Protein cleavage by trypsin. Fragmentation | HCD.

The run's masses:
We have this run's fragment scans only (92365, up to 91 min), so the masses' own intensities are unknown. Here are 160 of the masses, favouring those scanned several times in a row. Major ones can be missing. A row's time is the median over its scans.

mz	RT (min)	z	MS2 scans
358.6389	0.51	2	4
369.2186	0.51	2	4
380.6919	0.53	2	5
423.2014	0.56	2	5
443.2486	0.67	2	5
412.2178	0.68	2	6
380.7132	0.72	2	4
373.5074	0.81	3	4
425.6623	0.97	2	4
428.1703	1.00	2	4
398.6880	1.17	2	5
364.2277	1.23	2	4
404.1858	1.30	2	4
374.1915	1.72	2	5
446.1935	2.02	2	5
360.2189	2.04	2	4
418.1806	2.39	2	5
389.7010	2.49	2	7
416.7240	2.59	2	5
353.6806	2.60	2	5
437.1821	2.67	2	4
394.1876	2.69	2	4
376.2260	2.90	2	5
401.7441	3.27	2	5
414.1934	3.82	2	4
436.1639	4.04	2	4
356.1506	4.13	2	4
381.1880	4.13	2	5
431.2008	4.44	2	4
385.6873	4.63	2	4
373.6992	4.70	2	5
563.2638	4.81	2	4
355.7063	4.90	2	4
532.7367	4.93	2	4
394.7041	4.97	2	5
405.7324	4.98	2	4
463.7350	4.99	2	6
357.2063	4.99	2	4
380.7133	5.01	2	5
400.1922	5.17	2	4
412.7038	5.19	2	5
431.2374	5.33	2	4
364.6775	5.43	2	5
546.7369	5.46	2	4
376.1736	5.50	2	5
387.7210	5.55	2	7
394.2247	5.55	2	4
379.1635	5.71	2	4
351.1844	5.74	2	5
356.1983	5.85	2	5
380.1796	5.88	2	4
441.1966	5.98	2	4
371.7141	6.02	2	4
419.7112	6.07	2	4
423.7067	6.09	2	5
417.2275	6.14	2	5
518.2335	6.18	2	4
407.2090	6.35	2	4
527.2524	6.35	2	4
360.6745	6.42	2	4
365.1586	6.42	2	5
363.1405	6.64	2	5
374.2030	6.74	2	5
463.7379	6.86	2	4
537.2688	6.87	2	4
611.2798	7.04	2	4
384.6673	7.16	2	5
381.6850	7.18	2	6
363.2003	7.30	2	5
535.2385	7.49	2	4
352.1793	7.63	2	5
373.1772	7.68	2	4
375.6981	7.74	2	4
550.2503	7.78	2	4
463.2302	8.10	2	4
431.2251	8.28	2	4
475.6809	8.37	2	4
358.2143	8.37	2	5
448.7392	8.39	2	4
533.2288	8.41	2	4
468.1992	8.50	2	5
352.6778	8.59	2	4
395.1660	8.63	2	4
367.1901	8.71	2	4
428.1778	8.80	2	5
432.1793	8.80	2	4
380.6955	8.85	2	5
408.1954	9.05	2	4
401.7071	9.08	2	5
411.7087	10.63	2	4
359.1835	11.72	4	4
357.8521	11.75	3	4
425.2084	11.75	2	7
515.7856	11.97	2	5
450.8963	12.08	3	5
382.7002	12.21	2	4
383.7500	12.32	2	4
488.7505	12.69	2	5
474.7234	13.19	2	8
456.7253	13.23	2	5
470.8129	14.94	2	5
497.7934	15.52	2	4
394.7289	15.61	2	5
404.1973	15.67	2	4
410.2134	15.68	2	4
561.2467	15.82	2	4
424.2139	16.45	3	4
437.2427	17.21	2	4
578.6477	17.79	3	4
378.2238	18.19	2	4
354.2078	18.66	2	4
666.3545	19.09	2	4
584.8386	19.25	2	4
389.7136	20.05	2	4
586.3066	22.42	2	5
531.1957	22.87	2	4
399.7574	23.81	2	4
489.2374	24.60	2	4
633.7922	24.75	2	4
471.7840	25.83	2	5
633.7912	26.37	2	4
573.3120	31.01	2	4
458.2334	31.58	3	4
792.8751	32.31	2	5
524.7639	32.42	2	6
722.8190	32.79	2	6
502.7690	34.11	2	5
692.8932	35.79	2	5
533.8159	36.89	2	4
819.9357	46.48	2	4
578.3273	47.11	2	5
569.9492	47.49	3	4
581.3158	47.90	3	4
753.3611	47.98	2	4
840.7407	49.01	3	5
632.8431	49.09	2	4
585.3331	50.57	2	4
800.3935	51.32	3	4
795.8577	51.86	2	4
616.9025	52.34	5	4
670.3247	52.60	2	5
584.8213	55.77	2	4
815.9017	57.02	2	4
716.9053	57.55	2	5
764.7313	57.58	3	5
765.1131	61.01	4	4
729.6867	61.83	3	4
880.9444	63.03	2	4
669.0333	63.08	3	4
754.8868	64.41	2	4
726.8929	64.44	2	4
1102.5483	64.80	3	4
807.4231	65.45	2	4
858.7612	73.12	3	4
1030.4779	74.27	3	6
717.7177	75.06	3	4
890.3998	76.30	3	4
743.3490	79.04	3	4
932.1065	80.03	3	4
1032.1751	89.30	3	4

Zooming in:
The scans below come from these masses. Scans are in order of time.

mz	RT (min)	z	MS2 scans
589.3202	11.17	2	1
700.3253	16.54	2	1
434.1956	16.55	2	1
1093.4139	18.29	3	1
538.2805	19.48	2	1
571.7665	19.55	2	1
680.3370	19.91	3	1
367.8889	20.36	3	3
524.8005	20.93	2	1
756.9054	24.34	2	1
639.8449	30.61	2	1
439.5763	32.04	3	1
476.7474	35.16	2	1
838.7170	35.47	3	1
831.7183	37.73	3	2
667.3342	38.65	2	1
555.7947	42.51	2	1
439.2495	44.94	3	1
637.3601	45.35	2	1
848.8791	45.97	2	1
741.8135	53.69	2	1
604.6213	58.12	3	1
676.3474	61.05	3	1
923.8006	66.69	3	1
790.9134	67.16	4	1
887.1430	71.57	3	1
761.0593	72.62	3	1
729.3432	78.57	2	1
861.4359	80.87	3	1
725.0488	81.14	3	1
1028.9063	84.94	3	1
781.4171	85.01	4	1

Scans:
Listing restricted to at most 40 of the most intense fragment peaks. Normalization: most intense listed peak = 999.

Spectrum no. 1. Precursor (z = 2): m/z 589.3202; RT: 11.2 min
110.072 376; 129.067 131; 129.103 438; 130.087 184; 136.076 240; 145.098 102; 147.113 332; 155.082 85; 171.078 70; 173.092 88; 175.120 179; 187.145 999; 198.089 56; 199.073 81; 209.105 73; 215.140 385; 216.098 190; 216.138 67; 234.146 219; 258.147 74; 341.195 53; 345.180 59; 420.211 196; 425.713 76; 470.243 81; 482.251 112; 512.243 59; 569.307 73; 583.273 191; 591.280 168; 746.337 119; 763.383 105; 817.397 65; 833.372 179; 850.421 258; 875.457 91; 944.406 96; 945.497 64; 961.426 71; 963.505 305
Candidate: TILSGHVEGHK (very likely); alternatively TIISGHVEGHK (long shot)
The I/L forms fit the peaks equally well.
Ion assignments (first sequence): immonium H (110.072) | y1-H2O (129.103) | y1-NH3 (130.087) | y1 (147.113) | a2 (187.145) | b2 (215.140) | int(LSG) (258.147) | y3 (341.195) | y8²⁺ (425.713) | y4 (470.243) | y9²⁺ (482.251) | y5 (569.307) | y7 (763.383) | y8 (850.421) | y9-H2O (945.497) | y9 (963.505)

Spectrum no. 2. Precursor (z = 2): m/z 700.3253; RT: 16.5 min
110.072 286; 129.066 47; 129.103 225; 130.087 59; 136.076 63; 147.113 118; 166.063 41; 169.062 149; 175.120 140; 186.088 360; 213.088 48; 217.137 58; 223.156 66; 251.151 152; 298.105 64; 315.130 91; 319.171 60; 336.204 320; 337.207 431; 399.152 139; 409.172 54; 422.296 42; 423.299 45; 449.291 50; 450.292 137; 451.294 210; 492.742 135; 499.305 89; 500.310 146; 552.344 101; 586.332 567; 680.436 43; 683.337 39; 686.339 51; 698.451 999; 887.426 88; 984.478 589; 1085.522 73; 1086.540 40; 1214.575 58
Candidate: GQETPGEDPAVSGR (near certain)
Ion assignments: b2-NH3 (169.062) | y1 (175.120) | b2 (186.088) | b3-NH3 (298.105) | b3 (315.130) | y3 (319.171) | b4-NH3 (399.152) | y10²⁺ (492.742) | y6 (586.332) | y9 (887.426) | y10 (984.478) | y11 (1085.522) | y12 (1214.575)

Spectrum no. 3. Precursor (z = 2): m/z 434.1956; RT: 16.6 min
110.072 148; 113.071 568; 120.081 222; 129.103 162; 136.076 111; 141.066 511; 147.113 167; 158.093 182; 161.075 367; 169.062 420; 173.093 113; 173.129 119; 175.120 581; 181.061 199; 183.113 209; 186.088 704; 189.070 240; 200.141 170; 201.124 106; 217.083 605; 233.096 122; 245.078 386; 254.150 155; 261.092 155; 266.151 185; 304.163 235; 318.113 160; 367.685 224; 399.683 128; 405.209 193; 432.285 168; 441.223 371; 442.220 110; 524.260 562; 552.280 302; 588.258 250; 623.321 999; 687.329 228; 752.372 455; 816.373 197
Candidate: DEAFTER (near certain)
Ion assignments: immonium F (120.081) | y1-NH3 (158.093) | y1 (175.120) | a2 (217.083) | b2 (245.078) | y2 (304.163) | y3 (405.209) | y4 (552.280) | y5 (623.321)

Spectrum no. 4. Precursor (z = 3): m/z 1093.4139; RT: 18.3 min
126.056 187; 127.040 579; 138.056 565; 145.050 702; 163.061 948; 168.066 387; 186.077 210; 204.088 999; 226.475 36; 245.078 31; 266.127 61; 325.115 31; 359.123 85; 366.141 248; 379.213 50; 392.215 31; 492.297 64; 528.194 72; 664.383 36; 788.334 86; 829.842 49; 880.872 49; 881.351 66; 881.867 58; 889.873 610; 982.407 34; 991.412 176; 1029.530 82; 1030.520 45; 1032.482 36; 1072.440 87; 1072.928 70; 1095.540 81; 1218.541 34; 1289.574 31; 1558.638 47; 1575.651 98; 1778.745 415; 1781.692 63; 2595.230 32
Candidate: DENMAGEWN(HexNAc2Hex8)HTSGK (very likely)
Ion assignments: oxonium HexNAc fragment (138.056) | oxonium HexNAc-2H2O (168.066) | oxonium HexNAc-H2O (186.077) | oxonium HexNAc (204.088) | b2 (245.078) | b3 (359.123) | oxonium HexHexNAc (366.141) | y4 (392.215) | oxonium Hex2HexNAc (528.194) | Y0²⁺ (788.334) | Y1²⁺ (889.873) | Y2²⁺ (991.412) | Y3²⁺ (1072.440) | Y0 (1575.651) | Y1 (1778.745)

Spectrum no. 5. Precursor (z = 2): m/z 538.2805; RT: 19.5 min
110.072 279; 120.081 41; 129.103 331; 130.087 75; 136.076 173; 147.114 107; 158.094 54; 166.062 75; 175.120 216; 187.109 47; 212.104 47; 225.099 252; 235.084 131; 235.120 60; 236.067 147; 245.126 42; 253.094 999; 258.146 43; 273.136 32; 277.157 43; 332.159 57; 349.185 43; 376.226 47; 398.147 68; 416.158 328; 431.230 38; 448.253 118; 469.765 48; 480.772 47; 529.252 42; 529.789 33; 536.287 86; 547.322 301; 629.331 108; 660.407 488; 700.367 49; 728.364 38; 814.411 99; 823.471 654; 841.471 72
Candidate: DHYIVVSSR (near certain)
Ion assignments: immonium H (110.072) | immonium Y (136.076) | y1-NH3 (158.094) | y1 (175.120) | int(VS) (187.109) | a2 (225.099) | b2-H2O (235.084) | y2-NH3 (245.126) | b2 (253.094) | int(YI) (277.157) | y3-NH3 (332.159) | y3 (349.185) | int(YIV) (376.226) | b3-H2O (398.147) | b3 (416.158) | y4-NH3 (431.230) | y4 (448.253) | y8²⁺ (480.772) | y5 (547.322) | y6 (660.407) | b7 (814.411) | y7 (823.471)

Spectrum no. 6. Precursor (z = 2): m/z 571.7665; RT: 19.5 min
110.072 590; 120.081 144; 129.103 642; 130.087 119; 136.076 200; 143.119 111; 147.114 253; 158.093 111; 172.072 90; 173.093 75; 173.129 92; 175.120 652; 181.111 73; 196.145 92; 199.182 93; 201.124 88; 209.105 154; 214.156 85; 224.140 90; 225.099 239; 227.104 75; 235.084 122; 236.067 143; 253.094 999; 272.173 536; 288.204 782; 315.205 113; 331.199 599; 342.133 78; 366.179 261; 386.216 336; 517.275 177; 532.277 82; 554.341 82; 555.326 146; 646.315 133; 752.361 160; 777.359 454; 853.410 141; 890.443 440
Candidate: DHLMENDIR (near certain)
Ion assignments: immonium H (110.072) | y1-NH3 (158.093) | y1 (175.120) | a2 (225.099) | b2-H2O (235.084) | b2 (253.094) | y2 (288.204) | b3 (366.179) | y4 (517.275) | y5 (646.315) | y6 (777.359) | y7 (890.443)

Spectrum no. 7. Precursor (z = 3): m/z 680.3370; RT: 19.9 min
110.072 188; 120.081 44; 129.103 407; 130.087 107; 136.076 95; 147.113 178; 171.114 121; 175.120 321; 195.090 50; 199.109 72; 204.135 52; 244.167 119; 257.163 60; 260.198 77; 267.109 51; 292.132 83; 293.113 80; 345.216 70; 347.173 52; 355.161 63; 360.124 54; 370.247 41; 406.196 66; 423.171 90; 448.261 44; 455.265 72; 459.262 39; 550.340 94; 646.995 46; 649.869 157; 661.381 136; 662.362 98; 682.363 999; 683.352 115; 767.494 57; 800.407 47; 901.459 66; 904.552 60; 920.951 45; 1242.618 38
Candidate: TPSSTSHVNNLTGHFNPTK (very likely)
Ion assignments: immonium H (110.072) | immonium F (120.081) | y1-H2O (129.103) | y1-NH3 (130.087) | y1 (147.113) | a2 (171.114) | b2 (199.109) | y3 (345.216) | b4-H2O (355.161) | y4 (459.262) | y7 (800.407) | y8 (901.459) | y17²⁺ (920.951) | y11 (1242.618)

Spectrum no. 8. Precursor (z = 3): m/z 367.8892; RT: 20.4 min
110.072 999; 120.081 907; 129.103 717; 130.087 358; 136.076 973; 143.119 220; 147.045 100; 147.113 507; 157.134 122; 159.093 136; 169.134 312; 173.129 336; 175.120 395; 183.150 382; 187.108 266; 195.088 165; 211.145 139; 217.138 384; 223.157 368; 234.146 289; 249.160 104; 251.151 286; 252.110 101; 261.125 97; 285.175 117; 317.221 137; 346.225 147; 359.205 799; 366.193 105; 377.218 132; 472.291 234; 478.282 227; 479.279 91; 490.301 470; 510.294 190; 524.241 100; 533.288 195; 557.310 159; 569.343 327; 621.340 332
Candidate: HILNLGHGIK (very likely)
Ion assignments: immonium H (110.072) | y1-H2O (129.103) | y1-NH3 (130.087) | y1 (147.113) | a2 (223.157) | b2 (251.151) | int(GHG) (252.110) | y3 (317.221) | b3-H2O (346.225) | b4 (478.282)

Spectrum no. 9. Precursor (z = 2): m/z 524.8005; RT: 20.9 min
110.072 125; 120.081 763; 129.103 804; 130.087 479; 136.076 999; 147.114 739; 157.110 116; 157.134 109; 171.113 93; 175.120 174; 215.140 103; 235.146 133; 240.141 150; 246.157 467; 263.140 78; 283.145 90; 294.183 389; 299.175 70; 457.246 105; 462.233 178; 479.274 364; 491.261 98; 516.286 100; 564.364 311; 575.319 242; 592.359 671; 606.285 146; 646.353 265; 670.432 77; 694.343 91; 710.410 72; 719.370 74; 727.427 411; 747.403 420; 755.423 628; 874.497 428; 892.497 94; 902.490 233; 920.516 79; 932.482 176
Candidate: RPPQIYFK (near certain)
Ion assignments: immonium F (120.081) | y1-H2O (129.103) | y1-NH3 (130.087) | immonium Y (136.076) | y1 (147.114) | b4²⁺ (240.141) | y2 (294.183) | y3 (457.246) | b4 (479.274) | precursor-NH3²⁺ (516.286) | a5 (564.364) | b5 (592.359) | a6 (727.427) | b6 (755.423) | a7 (874.497) | y7 (892.497) | b7 (902.490)
Probably co-isolated: LGQTALTDAR (2+), giving b2 (171.113) | y1 (175.120) | y2 (246.157) | b3 (299.175) | y4 (462.233) | y5 (575.319) | y6 (646.353) | y7 (747.403) | y9 (932.482)

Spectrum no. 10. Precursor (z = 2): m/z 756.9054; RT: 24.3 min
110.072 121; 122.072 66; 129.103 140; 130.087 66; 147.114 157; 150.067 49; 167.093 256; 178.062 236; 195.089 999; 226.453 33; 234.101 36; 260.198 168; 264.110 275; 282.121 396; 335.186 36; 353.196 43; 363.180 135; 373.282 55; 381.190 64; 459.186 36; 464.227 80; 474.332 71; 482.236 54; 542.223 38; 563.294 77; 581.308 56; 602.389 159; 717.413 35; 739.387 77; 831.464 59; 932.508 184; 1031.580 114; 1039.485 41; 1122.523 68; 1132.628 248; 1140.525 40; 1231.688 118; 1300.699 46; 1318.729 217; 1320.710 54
Candidate: GHSVTVTNDGATILK (near certain)
Ion assignments: immonium H (110.072) | y1-H2O (129.103) | y1-NH3 (130.087) | y1 (147.114) | a2 (167.093) | b2 (195.089) | y2 (260.198) | b3-H2O (264.110) | b3 (282.121) | a4 (353.196) | b4-H2O (363.180) | y3 (373.282) | b4 (381.190) | b5-H2O (464.227) | y4 (474.332) | b5 (482.236) | b6-H2O (563.294) | b6 (581.308) | y6 (602.389) | y7 (717.413) | y8 (831.464) | y9 (932.508) | y10 (1031.580) | b11 (1039.485) | b12-H2O (1122.523) | y11 (1132.628) | b12 (1140.525) | y12 (1231.688) | y13 (1318.729)

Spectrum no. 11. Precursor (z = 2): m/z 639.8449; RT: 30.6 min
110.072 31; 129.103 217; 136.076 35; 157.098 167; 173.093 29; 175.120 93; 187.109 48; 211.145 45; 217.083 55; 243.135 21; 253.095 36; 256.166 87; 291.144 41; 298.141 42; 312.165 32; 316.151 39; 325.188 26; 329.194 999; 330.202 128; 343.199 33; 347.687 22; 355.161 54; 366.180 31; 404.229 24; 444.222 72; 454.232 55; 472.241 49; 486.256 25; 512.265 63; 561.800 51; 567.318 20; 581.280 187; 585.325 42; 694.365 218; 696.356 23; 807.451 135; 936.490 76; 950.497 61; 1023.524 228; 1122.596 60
Candidate: GVVSEIIHDPGR (near certain)
Ion assignments: immonium H (110.072) | a2 (129.103) | b2 (157.098) | y1 (175.120) | int(VS) (187.109) | int(SE) (217.083) | int(EI) (243.135) | int(HD) (253.095) | b3 (256.166) | int(VSE-H2O) (298.141) | y3-NH3 (312.165) | int(VSE) (316.151) | b4-H2O (325.188) | y3 (329.194) | b4 (343.199) | y6²⁺ (347.687) | int(IHD) (366.180) | y7²⁺ (404.229) | y4 (444.222) | b5-H2O (454.232) | b5 (472.241) | y9²⁺ (512.265) | y10²⁺ (561.800) | b6-H2O (567.318) | y5 (581.280) | b6 (585.325) | y6 (694.365) | y7 (807.451) | y8 (936.490) | b9 (950.497) | y9 (1023.524) | y10 (1122.596)

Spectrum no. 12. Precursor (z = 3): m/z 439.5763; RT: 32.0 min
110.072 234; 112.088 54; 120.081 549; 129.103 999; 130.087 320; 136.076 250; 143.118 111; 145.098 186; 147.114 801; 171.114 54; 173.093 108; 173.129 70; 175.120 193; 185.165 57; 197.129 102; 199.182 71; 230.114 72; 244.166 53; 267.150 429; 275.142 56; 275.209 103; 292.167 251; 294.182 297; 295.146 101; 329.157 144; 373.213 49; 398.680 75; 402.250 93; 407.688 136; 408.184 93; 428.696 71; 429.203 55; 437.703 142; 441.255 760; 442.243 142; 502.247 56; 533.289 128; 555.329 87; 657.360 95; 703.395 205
Candidate: RGDILFLHMSK (near certain)
Ion assignments: immonium H (110.072) | immonium R-NH3 (112.088) | immonium F (120.081) | y1-H2O (129.103) | y1-NH3 (130.087) | y1 (147.114) | b3 (329.157) | b4 (442.243) | y4 (502.247) | b9-H2O²⁺ (533.289) | b5 (555.329)

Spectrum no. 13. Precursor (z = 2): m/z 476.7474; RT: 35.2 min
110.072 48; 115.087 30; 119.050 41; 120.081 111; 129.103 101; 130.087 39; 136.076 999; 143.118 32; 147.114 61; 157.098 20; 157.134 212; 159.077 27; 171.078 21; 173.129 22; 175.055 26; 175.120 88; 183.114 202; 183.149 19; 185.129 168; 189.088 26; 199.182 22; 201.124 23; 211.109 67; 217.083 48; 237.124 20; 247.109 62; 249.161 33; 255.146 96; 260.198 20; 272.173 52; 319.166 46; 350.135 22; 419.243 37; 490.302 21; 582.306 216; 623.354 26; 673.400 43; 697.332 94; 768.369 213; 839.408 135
Candidate: LAADYFPR (near certain)
Ion assignments: immonium F (120.081) | immonium Y (136.076) | a2 (157.134) | y1 (175.120) | b2 (185.129) | y2-NH3 (255.146) | y2 (272.173) | int(ADY) (350.135) | y3 (419.243) | y4 (582.306) | y5 (697.332) | y6 (768.369) | y7 (839.408)

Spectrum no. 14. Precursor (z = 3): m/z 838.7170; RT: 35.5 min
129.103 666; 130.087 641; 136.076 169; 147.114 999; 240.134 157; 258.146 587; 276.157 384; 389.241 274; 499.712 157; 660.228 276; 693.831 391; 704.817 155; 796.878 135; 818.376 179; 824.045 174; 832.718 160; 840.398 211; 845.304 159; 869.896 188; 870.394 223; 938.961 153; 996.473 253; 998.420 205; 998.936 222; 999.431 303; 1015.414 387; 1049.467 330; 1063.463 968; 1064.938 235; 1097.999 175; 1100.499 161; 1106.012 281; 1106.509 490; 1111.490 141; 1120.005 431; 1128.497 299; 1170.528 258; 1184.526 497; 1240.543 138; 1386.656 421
Candidate: GGSTGYDNAVALPAGGRGDEEELEK plus a sodium ion in place of a proton (+21.982 Da), site not determined (toss-up)
Ion assignments: y1-H2O (129.103) | y1-NH3 (130.087) | immonium Y (136.076) | y1 (147.114) | y2-H2O (258.146) | y2 (276.157) | y3 (389.241) | b7 (660.228) | y13²⁺ (693.831) | precursor-H2O³⁺ (832.718) | b9 (845.304) | b19²⁺ (869.896) | b19²⁺ isotope (870.394) | y19²⁺ (996.473) | b21²⁺ (998.936) | b21²⁺ isotope (999.431) | b11 (1015.414) | b22²⁺ (1063.463) | y21-NH3²⁺ (1097.999) | a12 (1100.499) | y21²⁺ (1106.509) | b23-NH3²⁺ (1111.490) | b23²⁺ (1120.005) | b12 (1128.497) | b24²⁺ (1184.526) | y13 (1386.656)

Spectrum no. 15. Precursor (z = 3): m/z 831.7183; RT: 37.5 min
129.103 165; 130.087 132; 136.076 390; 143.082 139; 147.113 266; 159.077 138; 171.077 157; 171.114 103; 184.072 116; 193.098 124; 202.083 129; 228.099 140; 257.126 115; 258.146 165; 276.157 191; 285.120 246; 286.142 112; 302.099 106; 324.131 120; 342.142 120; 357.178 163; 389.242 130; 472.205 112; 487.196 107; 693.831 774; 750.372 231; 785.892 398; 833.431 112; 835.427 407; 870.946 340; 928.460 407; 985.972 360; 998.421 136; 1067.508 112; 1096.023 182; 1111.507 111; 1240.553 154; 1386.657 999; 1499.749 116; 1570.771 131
Candidate: GGSTGYDN(deam)AVALPAGGRGDEEELEK (near certain)
Ion assignments: y1-H2O (129.103) | y1-NH3 (130.087) | immonium Y (136.076) | y1 (147.113) | int(TG) (159.077) | int(AV) (171.114) | b3-H2O (184.072) | b3 (202.083) | y2-H2O (258.146) | y2 (276.157) | b4-H2O (285.120) | int(N(deam)AV) (286.142) | int(DN(deam)A) (302.099) | b5-H2O (342.142) | int(N(deam)AVA) (357.178) | y3 (389.242) | y13²⁺ (693.831) | y14²⁺ (750.372) | y15²⁺ (785.892) | y16²⁺ (835.427) | y17²⁺ (870.946) | y18²⁺ (928.460) | y19²⁺ (985.972) | y20²⁺ (1067.508) | y21²⁺ (1096.023) | y13 (1386.657) | y14 (1499.749) | y15 (1570.771)

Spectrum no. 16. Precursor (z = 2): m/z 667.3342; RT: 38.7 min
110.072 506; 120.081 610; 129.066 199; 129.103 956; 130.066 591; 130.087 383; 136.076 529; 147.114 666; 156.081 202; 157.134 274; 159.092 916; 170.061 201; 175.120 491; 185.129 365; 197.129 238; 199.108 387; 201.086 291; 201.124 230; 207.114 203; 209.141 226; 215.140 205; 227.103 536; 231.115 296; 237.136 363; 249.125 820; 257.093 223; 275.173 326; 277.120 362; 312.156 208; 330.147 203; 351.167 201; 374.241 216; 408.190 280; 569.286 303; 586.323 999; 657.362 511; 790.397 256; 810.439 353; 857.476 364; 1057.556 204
Candidate: EFAESLAPDVQK (near certain)
Ion assignments: immonium F (120.081) | y1-H2O (129.103) | y1-NH3 (130.087) | y1 (147.114) | a2 (249.125) | y2 (275.173) | b2 (277.120) | int(PDV) (312.156) | b3-H2O (330.147) | y3 (374.241) | y5 (586.323) | y6 (657.362) | y8 (857.476) | y10 (1057.556)

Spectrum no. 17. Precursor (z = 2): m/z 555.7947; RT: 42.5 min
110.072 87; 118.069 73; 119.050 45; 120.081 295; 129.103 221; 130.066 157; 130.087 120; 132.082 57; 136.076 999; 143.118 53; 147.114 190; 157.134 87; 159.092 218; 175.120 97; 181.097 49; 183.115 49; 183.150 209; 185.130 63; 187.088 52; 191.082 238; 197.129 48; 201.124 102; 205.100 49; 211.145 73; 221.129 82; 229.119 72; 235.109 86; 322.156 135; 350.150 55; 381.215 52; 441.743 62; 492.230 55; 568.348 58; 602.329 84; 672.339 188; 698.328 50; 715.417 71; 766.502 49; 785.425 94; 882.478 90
Candidate: IDPIYQFSK (near certain)
Ion assignments: immonium F (120.081) | y1-H2O (129.103) | y1-NH3 (130.087) | immonium Y (136.076) | y1 (147.114) | int(PI-CO) (183.150) | a2 (201.124) | int(PI) (211.145) | b2 (229.119) | int(FS) (235.109) | y3 (381.215) | y7²⁺ (441.743) | y5 (672.339) | y6 (785.425) | y7 (882.478)

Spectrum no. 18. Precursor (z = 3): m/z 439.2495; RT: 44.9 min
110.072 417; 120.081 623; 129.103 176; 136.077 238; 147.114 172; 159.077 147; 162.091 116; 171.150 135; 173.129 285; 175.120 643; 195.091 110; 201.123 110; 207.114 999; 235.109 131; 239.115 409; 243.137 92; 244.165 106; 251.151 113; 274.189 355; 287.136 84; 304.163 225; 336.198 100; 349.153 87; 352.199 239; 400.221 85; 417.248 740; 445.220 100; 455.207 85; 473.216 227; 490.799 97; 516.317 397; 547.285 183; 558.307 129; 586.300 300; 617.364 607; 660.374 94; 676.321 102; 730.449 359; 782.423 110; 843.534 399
Candidate: SFTHLITVLER (near certain)
Ion assignments: immonium H (110.072) | immonium F (120.081) | int(TV-CO) (173.129) | y1 (175.120) | int(TV) (201.123) | a2 (207.114) | b2 (235.109) | int(TH) (239.115) | int(LE) (243.137) | int(HL) (251.151) | y2-NH3 (287.136) | y2 (304.163) | int(THL) (352.199) | y3-NH3 (400.221) | y3 (417.248) | a4 (445.220) | b4-H2O (455.207) | b4 (473.216) | y8²⁺ (490.799) | y4 (516.317) | a5 (558.307) | b5 (586.300) | y5 (617.364) | y6 (730.449) | b7-H2O (782.423) | y7 (843.534)

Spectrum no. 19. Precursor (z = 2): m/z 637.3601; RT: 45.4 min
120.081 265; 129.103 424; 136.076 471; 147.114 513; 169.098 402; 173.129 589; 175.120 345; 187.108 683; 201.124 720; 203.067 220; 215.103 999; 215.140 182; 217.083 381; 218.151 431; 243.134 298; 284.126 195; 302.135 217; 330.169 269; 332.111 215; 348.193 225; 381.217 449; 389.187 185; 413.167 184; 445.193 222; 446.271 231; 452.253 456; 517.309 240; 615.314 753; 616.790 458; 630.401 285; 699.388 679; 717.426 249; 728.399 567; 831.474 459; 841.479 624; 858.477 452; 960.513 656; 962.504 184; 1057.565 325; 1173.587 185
Candidate: SLIENSAITLGR (near certain)
Ion assignments: a2 (173.129) | y1 (175.120) | b2 (201.124) | y4 (446.271) | y6 (630.401) | y7 (717.426) | y8 (831.474) | y9 (960.513)
Probably co-isolated: VDSELIYAYAK (2+), giving y1 (147.114) | b2 (215.103) | y2 (218.151) | b3 (302.135) | y3 (381.217) | y4 (452.253) | y5 (615.314) | y6 (728.399) | y9 (1057.565)

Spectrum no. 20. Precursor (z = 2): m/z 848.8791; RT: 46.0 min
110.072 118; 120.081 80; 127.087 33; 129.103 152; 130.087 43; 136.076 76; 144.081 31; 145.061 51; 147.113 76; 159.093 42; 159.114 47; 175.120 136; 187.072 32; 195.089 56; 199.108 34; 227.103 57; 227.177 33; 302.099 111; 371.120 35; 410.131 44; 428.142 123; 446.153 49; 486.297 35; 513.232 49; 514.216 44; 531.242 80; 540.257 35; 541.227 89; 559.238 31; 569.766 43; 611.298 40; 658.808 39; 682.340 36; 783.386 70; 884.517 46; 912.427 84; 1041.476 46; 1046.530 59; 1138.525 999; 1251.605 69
Candidate: GSN(deam)GELPEETAAAYMR (toss-up); alternatively GSN(deam)GEIPEETAAAYMR (toss-up)
The I/L forms fit the peaks equally well.
Ion assignments (first sequence): immonium Y (136.076) | b2 (145.061) | y1 (175.120) | int(GE) (187.072) | int(PE-CO) (199.108) | int(PE) (227.103) | int(N(deam)GE) (302.099) | b5-H2O (428.142) | b5 (446.153) | a6 (531.242) | y4 (540.257) | b6-H2O (541.227) | b6 (559.238) | y10²⁺ (569.766) | y5 (611.298) | y6 (682.340) | y7 (783.386) | y8 (912.427) | y9 (1041.476) | y10 (1138.525) | y11 (1251.605)

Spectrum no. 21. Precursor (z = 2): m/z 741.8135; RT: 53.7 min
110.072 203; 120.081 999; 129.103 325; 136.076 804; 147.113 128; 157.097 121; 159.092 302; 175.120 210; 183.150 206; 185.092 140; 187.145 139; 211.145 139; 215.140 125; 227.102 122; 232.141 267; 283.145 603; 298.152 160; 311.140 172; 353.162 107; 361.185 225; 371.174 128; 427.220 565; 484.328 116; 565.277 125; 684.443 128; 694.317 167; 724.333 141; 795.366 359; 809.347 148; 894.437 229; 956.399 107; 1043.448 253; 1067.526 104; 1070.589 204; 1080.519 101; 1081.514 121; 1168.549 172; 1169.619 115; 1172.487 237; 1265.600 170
Candidate: FYESFDEAFDGR (near certain)
Ion assignments: immonium F (120.081) | immonium Y (136.076) | y1 (175.120) | y2 (232.141) | a2 (283.145) | b2 (311.140) | y5 (565.277) | y6 (694.317) | y7 (809.347) | y9 (1043.448) | y10 (1172.487)

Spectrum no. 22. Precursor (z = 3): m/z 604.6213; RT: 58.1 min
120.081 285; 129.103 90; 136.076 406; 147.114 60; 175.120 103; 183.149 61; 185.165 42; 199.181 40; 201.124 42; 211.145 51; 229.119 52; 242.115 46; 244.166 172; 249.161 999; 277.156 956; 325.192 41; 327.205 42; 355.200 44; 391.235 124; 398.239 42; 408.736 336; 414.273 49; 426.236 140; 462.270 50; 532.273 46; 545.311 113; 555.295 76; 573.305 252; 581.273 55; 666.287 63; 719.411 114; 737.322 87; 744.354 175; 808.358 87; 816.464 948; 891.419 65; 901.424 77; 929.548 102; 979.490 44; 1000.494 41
Candidate: HNDDIAAALFPDDLER (very likely)
Ion assignments: immonium F (120.081) | y1 (175.120) | y4 (532.273) | b6 (666.287) | b7 (737.322) | y6 (744.354) | b8 (808.358) | y7 (891.419)
Probably co-isolated: IYIPGSLAFPK (2+), giving y1 (147.114) | y2 (244.166) | b2 (277.156) | y3 (391.235) | y4 (462.270) | y7 (719.411) | y8 (816.464) | y9 (929.548)

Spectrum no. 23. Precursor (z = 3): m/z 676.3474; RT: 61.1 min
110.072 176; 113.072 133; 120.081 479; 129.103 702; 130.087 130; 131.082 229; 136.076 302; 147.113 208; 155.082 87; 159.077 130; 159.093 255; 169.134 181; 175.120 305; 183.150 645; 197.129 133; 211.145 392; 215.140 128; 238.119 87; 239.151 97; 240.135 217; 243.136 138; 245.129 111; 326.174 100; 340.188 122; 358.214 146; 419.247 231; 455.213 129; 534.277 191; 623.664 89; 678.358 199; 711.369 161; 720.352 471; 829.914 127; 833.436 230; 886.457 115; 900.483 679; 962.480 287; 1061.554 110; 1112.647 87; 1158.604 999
Candidate: GTPLEDQKPVEIWDMIR (near certain)
Ion assignments: a2 (131.082) | b2 (159.077) | immonium W (159.093) | y1 (175.120) | b3-H2O (238.119) | int(PVE) (326.174) | int(PLE) (340.188) | y3 (419.247) | int(PLED) (455.213) | y4 (534.277) | y15³⁺ (623.664) | int(PLEDQK) (711.369) | y5 (720.352) | y13²⁺ (829.914) | y6 (833.436) | y14²⁺ (886.457) | y7 (962.480) | y8 (1061.554) | y9 (1158.604)

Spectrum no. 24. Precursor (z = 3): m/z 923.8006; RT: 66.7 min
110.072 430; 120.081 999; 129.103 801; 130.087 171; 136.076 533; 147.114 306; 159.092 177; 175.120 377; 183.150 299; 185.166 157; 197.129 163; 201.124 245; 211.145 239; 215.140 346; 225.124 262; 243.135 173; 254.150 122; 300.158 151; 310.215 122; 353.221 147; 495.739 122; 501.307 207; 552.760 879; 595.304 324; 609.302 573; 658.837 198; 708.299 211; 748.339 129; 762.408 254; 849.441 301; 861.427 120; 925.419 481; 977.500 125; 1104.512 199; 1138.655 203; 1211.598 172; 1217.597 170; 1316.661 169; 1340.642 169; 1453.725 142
Candidate: DLSSHAHIENIVIESFQSPFEEIK (very likely)
Ion assignments: immonium H (110.072) | immonium F (120.081) | y1-H2O (129.103) | y1-NH3 (130.087) | y1 (147.114) | a2 (201.124) | int(IE-CO) (215.140) | int(IE-H2O) (225.124) | int(IE) (243.135) | b9²⁺ (495.739) | b10²⁺ (552.760) | b11²⁺ (609.302) | b12²⁺ (658.837) | b7 (748.339) | y6 (762.408) | y7 (849.441) | b8 (861.427) | y8 (977.500) | b10 (1104.512) | y10 (1211.598) | b11 (1217.597) | b12 (1316.661) | y11 (1340.642) | y12 (1453.725)

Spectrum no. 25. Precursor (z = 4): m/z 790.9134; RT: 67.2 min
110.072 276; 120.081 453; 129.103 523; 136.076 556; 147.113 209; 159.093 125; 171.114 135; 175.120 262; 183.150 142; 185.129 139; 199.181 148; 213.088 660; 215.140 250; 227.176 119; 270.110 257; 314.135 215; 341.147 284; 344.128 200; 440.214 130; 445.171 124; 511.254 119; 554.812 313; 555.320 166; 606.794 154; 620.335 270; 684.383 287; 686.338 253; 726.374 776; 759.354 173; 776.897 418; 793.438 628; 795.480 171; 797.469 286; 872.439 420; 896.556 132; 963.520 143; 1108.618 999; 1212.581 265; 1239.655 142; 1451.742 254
Candidate: SVKGEEEIPDGAVALITPDMPDVLSHVSVR (very likely)
Ion assignments: immonium H (110.072) | int(AV) (171.114) | y1 (175.120) | int(AL) (185.129) | int(LI-CO) (199.181) | int(PD) (213.088) | int(IT) (215.140) | int(LI) (227.176) | int(PDG) (270.110) | int(TPD) (314.135) | int(PDGA) (341.147) | int(PDM) (344.128) | int(PDGAV) (440.214) | int(PDGAVA) (511.254) | y10²⁺ (554.812) | b12²⁺ (606.794) | y11²⁺ (620.335) | y6 (684.383) | y13²⁺ (726.374) | b7 (759.354) | y14²⁺ (776.897) | y7 (797.469) | b8 (872.439) | y10 (1108.618) | b12 (1212.581) | y11 (1239.655) | y13 (1451.742)

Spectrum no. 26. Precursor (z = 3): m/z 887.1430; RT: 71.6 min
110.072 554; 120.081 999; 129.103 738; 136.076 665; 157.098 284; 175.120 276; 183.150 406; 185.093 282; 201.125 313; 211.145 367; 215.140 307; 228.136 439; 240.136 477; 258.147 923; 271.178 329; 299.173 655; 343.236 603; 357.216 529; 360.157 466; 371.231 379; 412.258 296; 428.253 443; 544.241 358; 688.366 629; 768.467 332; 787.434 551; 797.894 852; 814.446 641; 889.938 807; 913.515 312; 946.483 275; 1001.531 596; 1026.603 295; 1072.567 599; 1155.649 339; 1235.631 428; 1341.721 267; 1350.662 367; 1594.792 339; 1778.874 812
Candidate: ISGLVAAGVIPSPFDYADVVTTTTHK (very likely)
Ion assignments: immonium H (110.072) | immonium F (120.081) | y1-H2O (129.103) | immonium Y (136.076) | int(GV) (157.098) | int(IP-CO) (183.150) | int(PS) (185.093) | b2 (201.125) | int(IP) (211.145) | int(AGV) (228.136) | b3-H2O (240.136) | b3 (258.147) | int(VAAG) (299.173) | a4 (343.236) | int(SGLV) (357.216) | int(PFD) (360.157) | b4 (371.231) | int(PSPFD) (544.241) | y6 (688.366) | b9 (768.467) | y7 (787.434) | y14²⁺ (797.894) | y16²⁺ (889.938) | y17²⁺ (946.483) | y9 (1001.531) | y10 (1072.567) | y11 (1235.631) | y12 (1350.662) | y14 (1594.792) | y16 (1778.874)

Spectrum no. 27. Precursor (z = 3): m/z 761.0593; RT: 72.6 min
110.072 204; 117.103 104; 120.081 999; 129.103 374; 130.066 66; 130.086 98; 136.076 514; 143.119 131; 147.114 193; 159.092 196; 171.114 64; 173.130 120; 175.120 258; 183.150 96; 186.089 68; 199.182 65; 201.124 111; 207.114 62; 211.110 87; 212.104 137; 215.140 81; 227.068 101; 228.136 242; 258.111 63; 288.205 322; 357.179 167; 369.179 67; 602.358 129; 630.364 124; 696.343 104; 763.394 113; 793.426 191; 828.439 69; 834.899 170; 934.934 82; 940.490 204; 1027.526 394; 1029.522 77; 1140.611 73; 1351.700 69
Candidate: VQELAGQFGPNLSFYNIDLR (near certain)
Ion assignments: immonium F (120.081) | immonium Y (136.076) | int(LS-CO) (173.130) | y1 (175.120) | int(GQ) (186.089) | int(LS) (201.124) | b2-NH3 (211.110) | int(PN) (212.104) | b2 (228.136) | int(QE) (258.111) | y2 (288.205) | b3 (357.179) | y5 (630.364) | y6 (793.426) | y7 (940.490) | b10 (1027.526) | y9 (1140.611) | y11 (1351.700)

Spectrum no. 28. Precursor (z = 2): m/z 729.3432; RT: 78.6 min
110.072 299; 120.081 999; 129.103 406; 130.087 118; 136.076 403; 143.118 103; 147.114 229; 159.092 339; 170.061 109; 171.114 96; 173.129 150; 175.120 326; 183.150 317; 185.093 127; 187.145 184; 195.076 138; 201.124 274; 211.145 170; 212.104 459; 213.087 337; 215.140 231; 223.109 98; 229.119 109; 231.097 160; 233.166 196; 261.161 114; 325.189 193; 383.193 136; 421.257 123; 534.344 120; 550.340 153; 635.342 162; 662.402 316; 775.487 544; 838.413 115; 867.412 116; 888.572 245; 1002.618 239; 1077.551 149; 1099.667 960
Candidate: WMDLSDWLTYK (toss-up)
Ion assignments: y1-H2O (129.103) | y1-NH3 (130.087) | immonium Y (136.076) | y1 (147.114) | immonium W (159.092)

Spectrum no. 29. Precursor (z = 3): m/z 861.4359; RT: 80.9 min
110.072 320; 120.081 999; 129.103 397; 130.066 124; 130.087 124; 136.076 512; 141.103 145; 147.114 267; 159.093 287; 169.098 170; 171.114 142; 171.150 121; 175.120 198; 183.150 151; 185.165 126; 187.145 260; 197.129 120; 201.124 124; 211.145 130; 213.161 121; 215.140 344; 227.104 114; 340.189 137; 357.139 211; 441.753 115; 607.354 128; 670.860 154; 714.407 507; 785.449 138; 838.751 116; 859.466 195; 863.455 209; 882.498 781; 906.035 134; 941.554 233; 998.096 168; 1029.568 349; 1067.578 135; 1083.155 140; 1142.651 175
Candidate: MSIASFYNPGSDAVIFPAPELVEK (very likely)
Ion assignments: immonium F (120.081) | y1-H2O (129.103) | y1-NH3 (130.087) | immonium Y (136.076) | int(PA-CO) (141.103) | y1 (147.114) | int(PA) (169.098) | int(AV) (171.114) | int(VI-CO) (185.165) | int(SI) (201.124) | int(VI) (213.161) | int(PE) (227.104) | int(PEL) (340.189) | y8²⁺ (441.753) | y6 (714.407) | y7 (785.449) | y8 (882.498) | y9 (1029.568) | y10 (1142.651)

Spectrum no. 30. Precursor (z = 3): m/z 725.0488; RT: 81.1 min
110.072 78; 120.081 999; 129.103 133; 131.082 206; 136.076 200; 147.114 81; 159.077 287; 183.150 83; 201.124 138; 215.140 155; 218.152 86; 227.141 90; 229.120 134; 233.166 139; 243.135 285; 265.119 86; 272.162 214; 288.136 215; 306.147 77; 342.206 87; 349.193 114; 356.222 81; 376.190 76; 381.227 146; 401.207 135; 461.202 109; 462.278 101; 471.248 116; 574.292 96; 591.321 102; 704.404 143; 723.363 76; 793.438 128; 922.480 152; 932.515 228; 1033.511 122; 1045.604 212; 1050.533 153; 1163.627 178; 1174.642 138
Candidate: ASFIDIYSIIQEAVQNPHK (very likely)
Ion assignments: immonium H (110.072) | immonium F (120.081) | y1-H2O (129.103) | a2 (131.082) | immonium Y (136.076) | y1 (147.114) | b2 (159.077) | int(SI) (201.124) | int(ID) (229.120) | b3-H2O (288.136) | b3 (306.147) | int(IDI) (342.206) | int(FID) (376.190) | y3 (381.227) | y7 (793.438) | y8 (922.480) | y9-NH3 (1033.511) | y9 (1050.533) | y10 (1163.627)

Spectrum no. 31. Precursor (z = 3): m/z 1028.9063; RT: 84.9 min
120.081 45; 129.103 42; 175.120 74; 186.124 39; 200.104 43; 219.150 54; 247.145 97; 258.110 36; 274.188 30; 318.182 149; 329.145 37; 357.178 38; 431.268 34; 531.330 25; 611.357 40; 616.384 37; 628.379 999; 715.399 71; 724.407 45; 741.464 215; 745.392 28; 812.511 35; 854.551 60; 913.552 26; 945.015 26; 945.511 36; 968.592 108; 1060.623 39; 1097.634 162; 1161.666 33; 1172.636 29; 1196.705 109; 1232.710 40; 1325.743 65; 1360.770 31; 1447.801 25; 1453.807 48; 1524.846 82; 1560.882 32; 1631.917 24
Candidate: VFALGKPVTFTAQSIAQEVENLIPSGLVR (near certain)
Ion assignments: immonium F (120.081) | y1 (175.120) | int(GK) (186.124) | int(AQ) (200.104) | a2 (219.150) | b2 (247.145) | int(QE) (258.110) | y2 (274.188) | b3 (318.182) | int(AQE) (329.145) | int(QEV) (357.178) | b4 (431.268) | y5 (531.330) | y6-NH3 (611.357) | b6 (616.384) | y6 (628.379) | b14-H2O²⁺ (715.399) | b14²⁺ (724.407) | y7 (741.464) | b8 (812.511) | y8 (854.551) | b9 (913.552) | b18²⁺ (945.015) | b18²⁺ isotope (945.511) | y9 (968.592) | b10 (1060.623) | y10 (1097.634) | b11 (1161.666) | b22²⁺ (1172.636) | y11 (1196.705) | b12 (1232.710) | y12 (1325.743) | b13 (1360.770) | b14 (1447.801) | y13 (1453.807) | y14 (1524.846) | b15 (1560.882) | b16 (1631.917)

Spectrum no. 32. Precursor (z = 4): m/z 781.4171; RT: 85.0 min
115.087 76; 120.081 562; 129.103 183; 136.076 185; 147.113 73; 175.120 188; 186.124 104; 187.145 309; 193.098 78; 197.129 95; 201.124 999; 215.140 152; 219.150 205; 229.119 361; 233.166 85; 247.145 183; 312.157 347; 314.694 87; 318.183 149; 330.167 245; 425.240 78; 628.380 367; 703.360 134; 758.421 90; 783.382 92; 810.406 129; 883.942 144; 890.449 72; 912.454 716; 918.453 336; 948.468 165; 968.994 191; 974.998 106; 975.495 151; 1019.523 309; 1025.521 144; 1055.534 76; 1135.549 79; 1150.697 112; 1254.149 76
Candidate: VFALGKPVTFTAQSIAQEVENLIPSGLVR, carrying a calcium ion in place of two protons (+37.947 Da) at an undetermined site (toss-up)
Ion assignments: immonium F (120.081) | y1 (175.120) | a2 (219.150) | b2 (247.145) | y6²⁺ (314.694) | b3 (318.183) | y6 (628.380) | y23²⁺ (1254.149)

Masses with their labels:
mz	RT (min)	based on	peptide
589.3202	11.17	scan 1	TILSGHVEGHK
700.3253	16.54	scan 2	GQETPGEDPAVSGR
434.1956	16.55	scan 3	DEAFTER
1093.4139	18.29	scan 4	DENMAGEWN(HexNAc2Hex8)HTSGK
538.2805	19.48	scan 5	DHYIVVSSR
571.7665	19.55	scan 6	DHLMENDIR
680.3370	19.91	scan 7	TPSSTSHVNNLTGHFNPTK
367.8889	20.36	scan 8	HILNLGHGIK
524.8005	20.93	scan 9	RPPQIYFK
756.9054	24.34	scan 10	GHSVTVTNDGATILK
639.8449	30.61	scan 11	GVVSEIIHDPGR
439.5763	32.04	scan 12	RGDILFLHMSK
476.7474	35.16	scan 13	LAADYFPR
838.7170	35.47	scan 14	GGSTGYDNAVALPAGGRGDEEELEK with a sodium ion in place of a proton (+21.982 Da); the site is not settled (only a guess)
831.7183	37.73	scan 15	GGSTGYDN(deam)AVALPAGGRGDEEELEK
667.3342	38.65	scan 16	EFAESLAPDVQK
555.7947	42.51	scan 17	IDPIYQFSK
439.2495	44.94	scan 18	SFTHLITVLER
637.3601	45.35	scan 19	SLIENSAITLGR
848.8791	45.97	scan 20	GSN(deam)GELPEETAAAYMR (I or L uncertain)
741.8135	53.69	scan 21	FYESFDEAFDGR
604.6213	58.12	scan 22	HNDDIAAALFPDDLER
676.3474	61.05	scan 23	GTPLEDQKPVEIWDMIR
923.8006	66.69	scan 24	DLSSHAHIENIVIESFQSPFEEIK
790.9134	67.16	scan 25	SVKGEEEIPDGAVALITPDMPDVLSHVSVR
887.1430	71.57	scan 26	ISGLVAAGVIPSPFDYADVVTTTTHK
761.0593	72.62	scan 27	VQELAGQFGPNLSFYNIDLR
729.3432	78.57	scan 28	WMDLSDWLTYK (uncertain)
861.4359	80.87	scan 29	MSIASFYNPGSDAVIFPAPELVEK
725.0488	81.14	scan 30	ASFIDIYSIIQEAVQNPHK
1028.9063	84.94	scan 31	VFALGKPVTFTAQSIAQEVENLIPSGLVR
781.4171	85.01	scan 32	VFALGKPVTFTAQSIAQEVENLIPSGLVR and a calcium ion in place of two protons (+37.947 Da), position not fixed by the fragments (only a guess)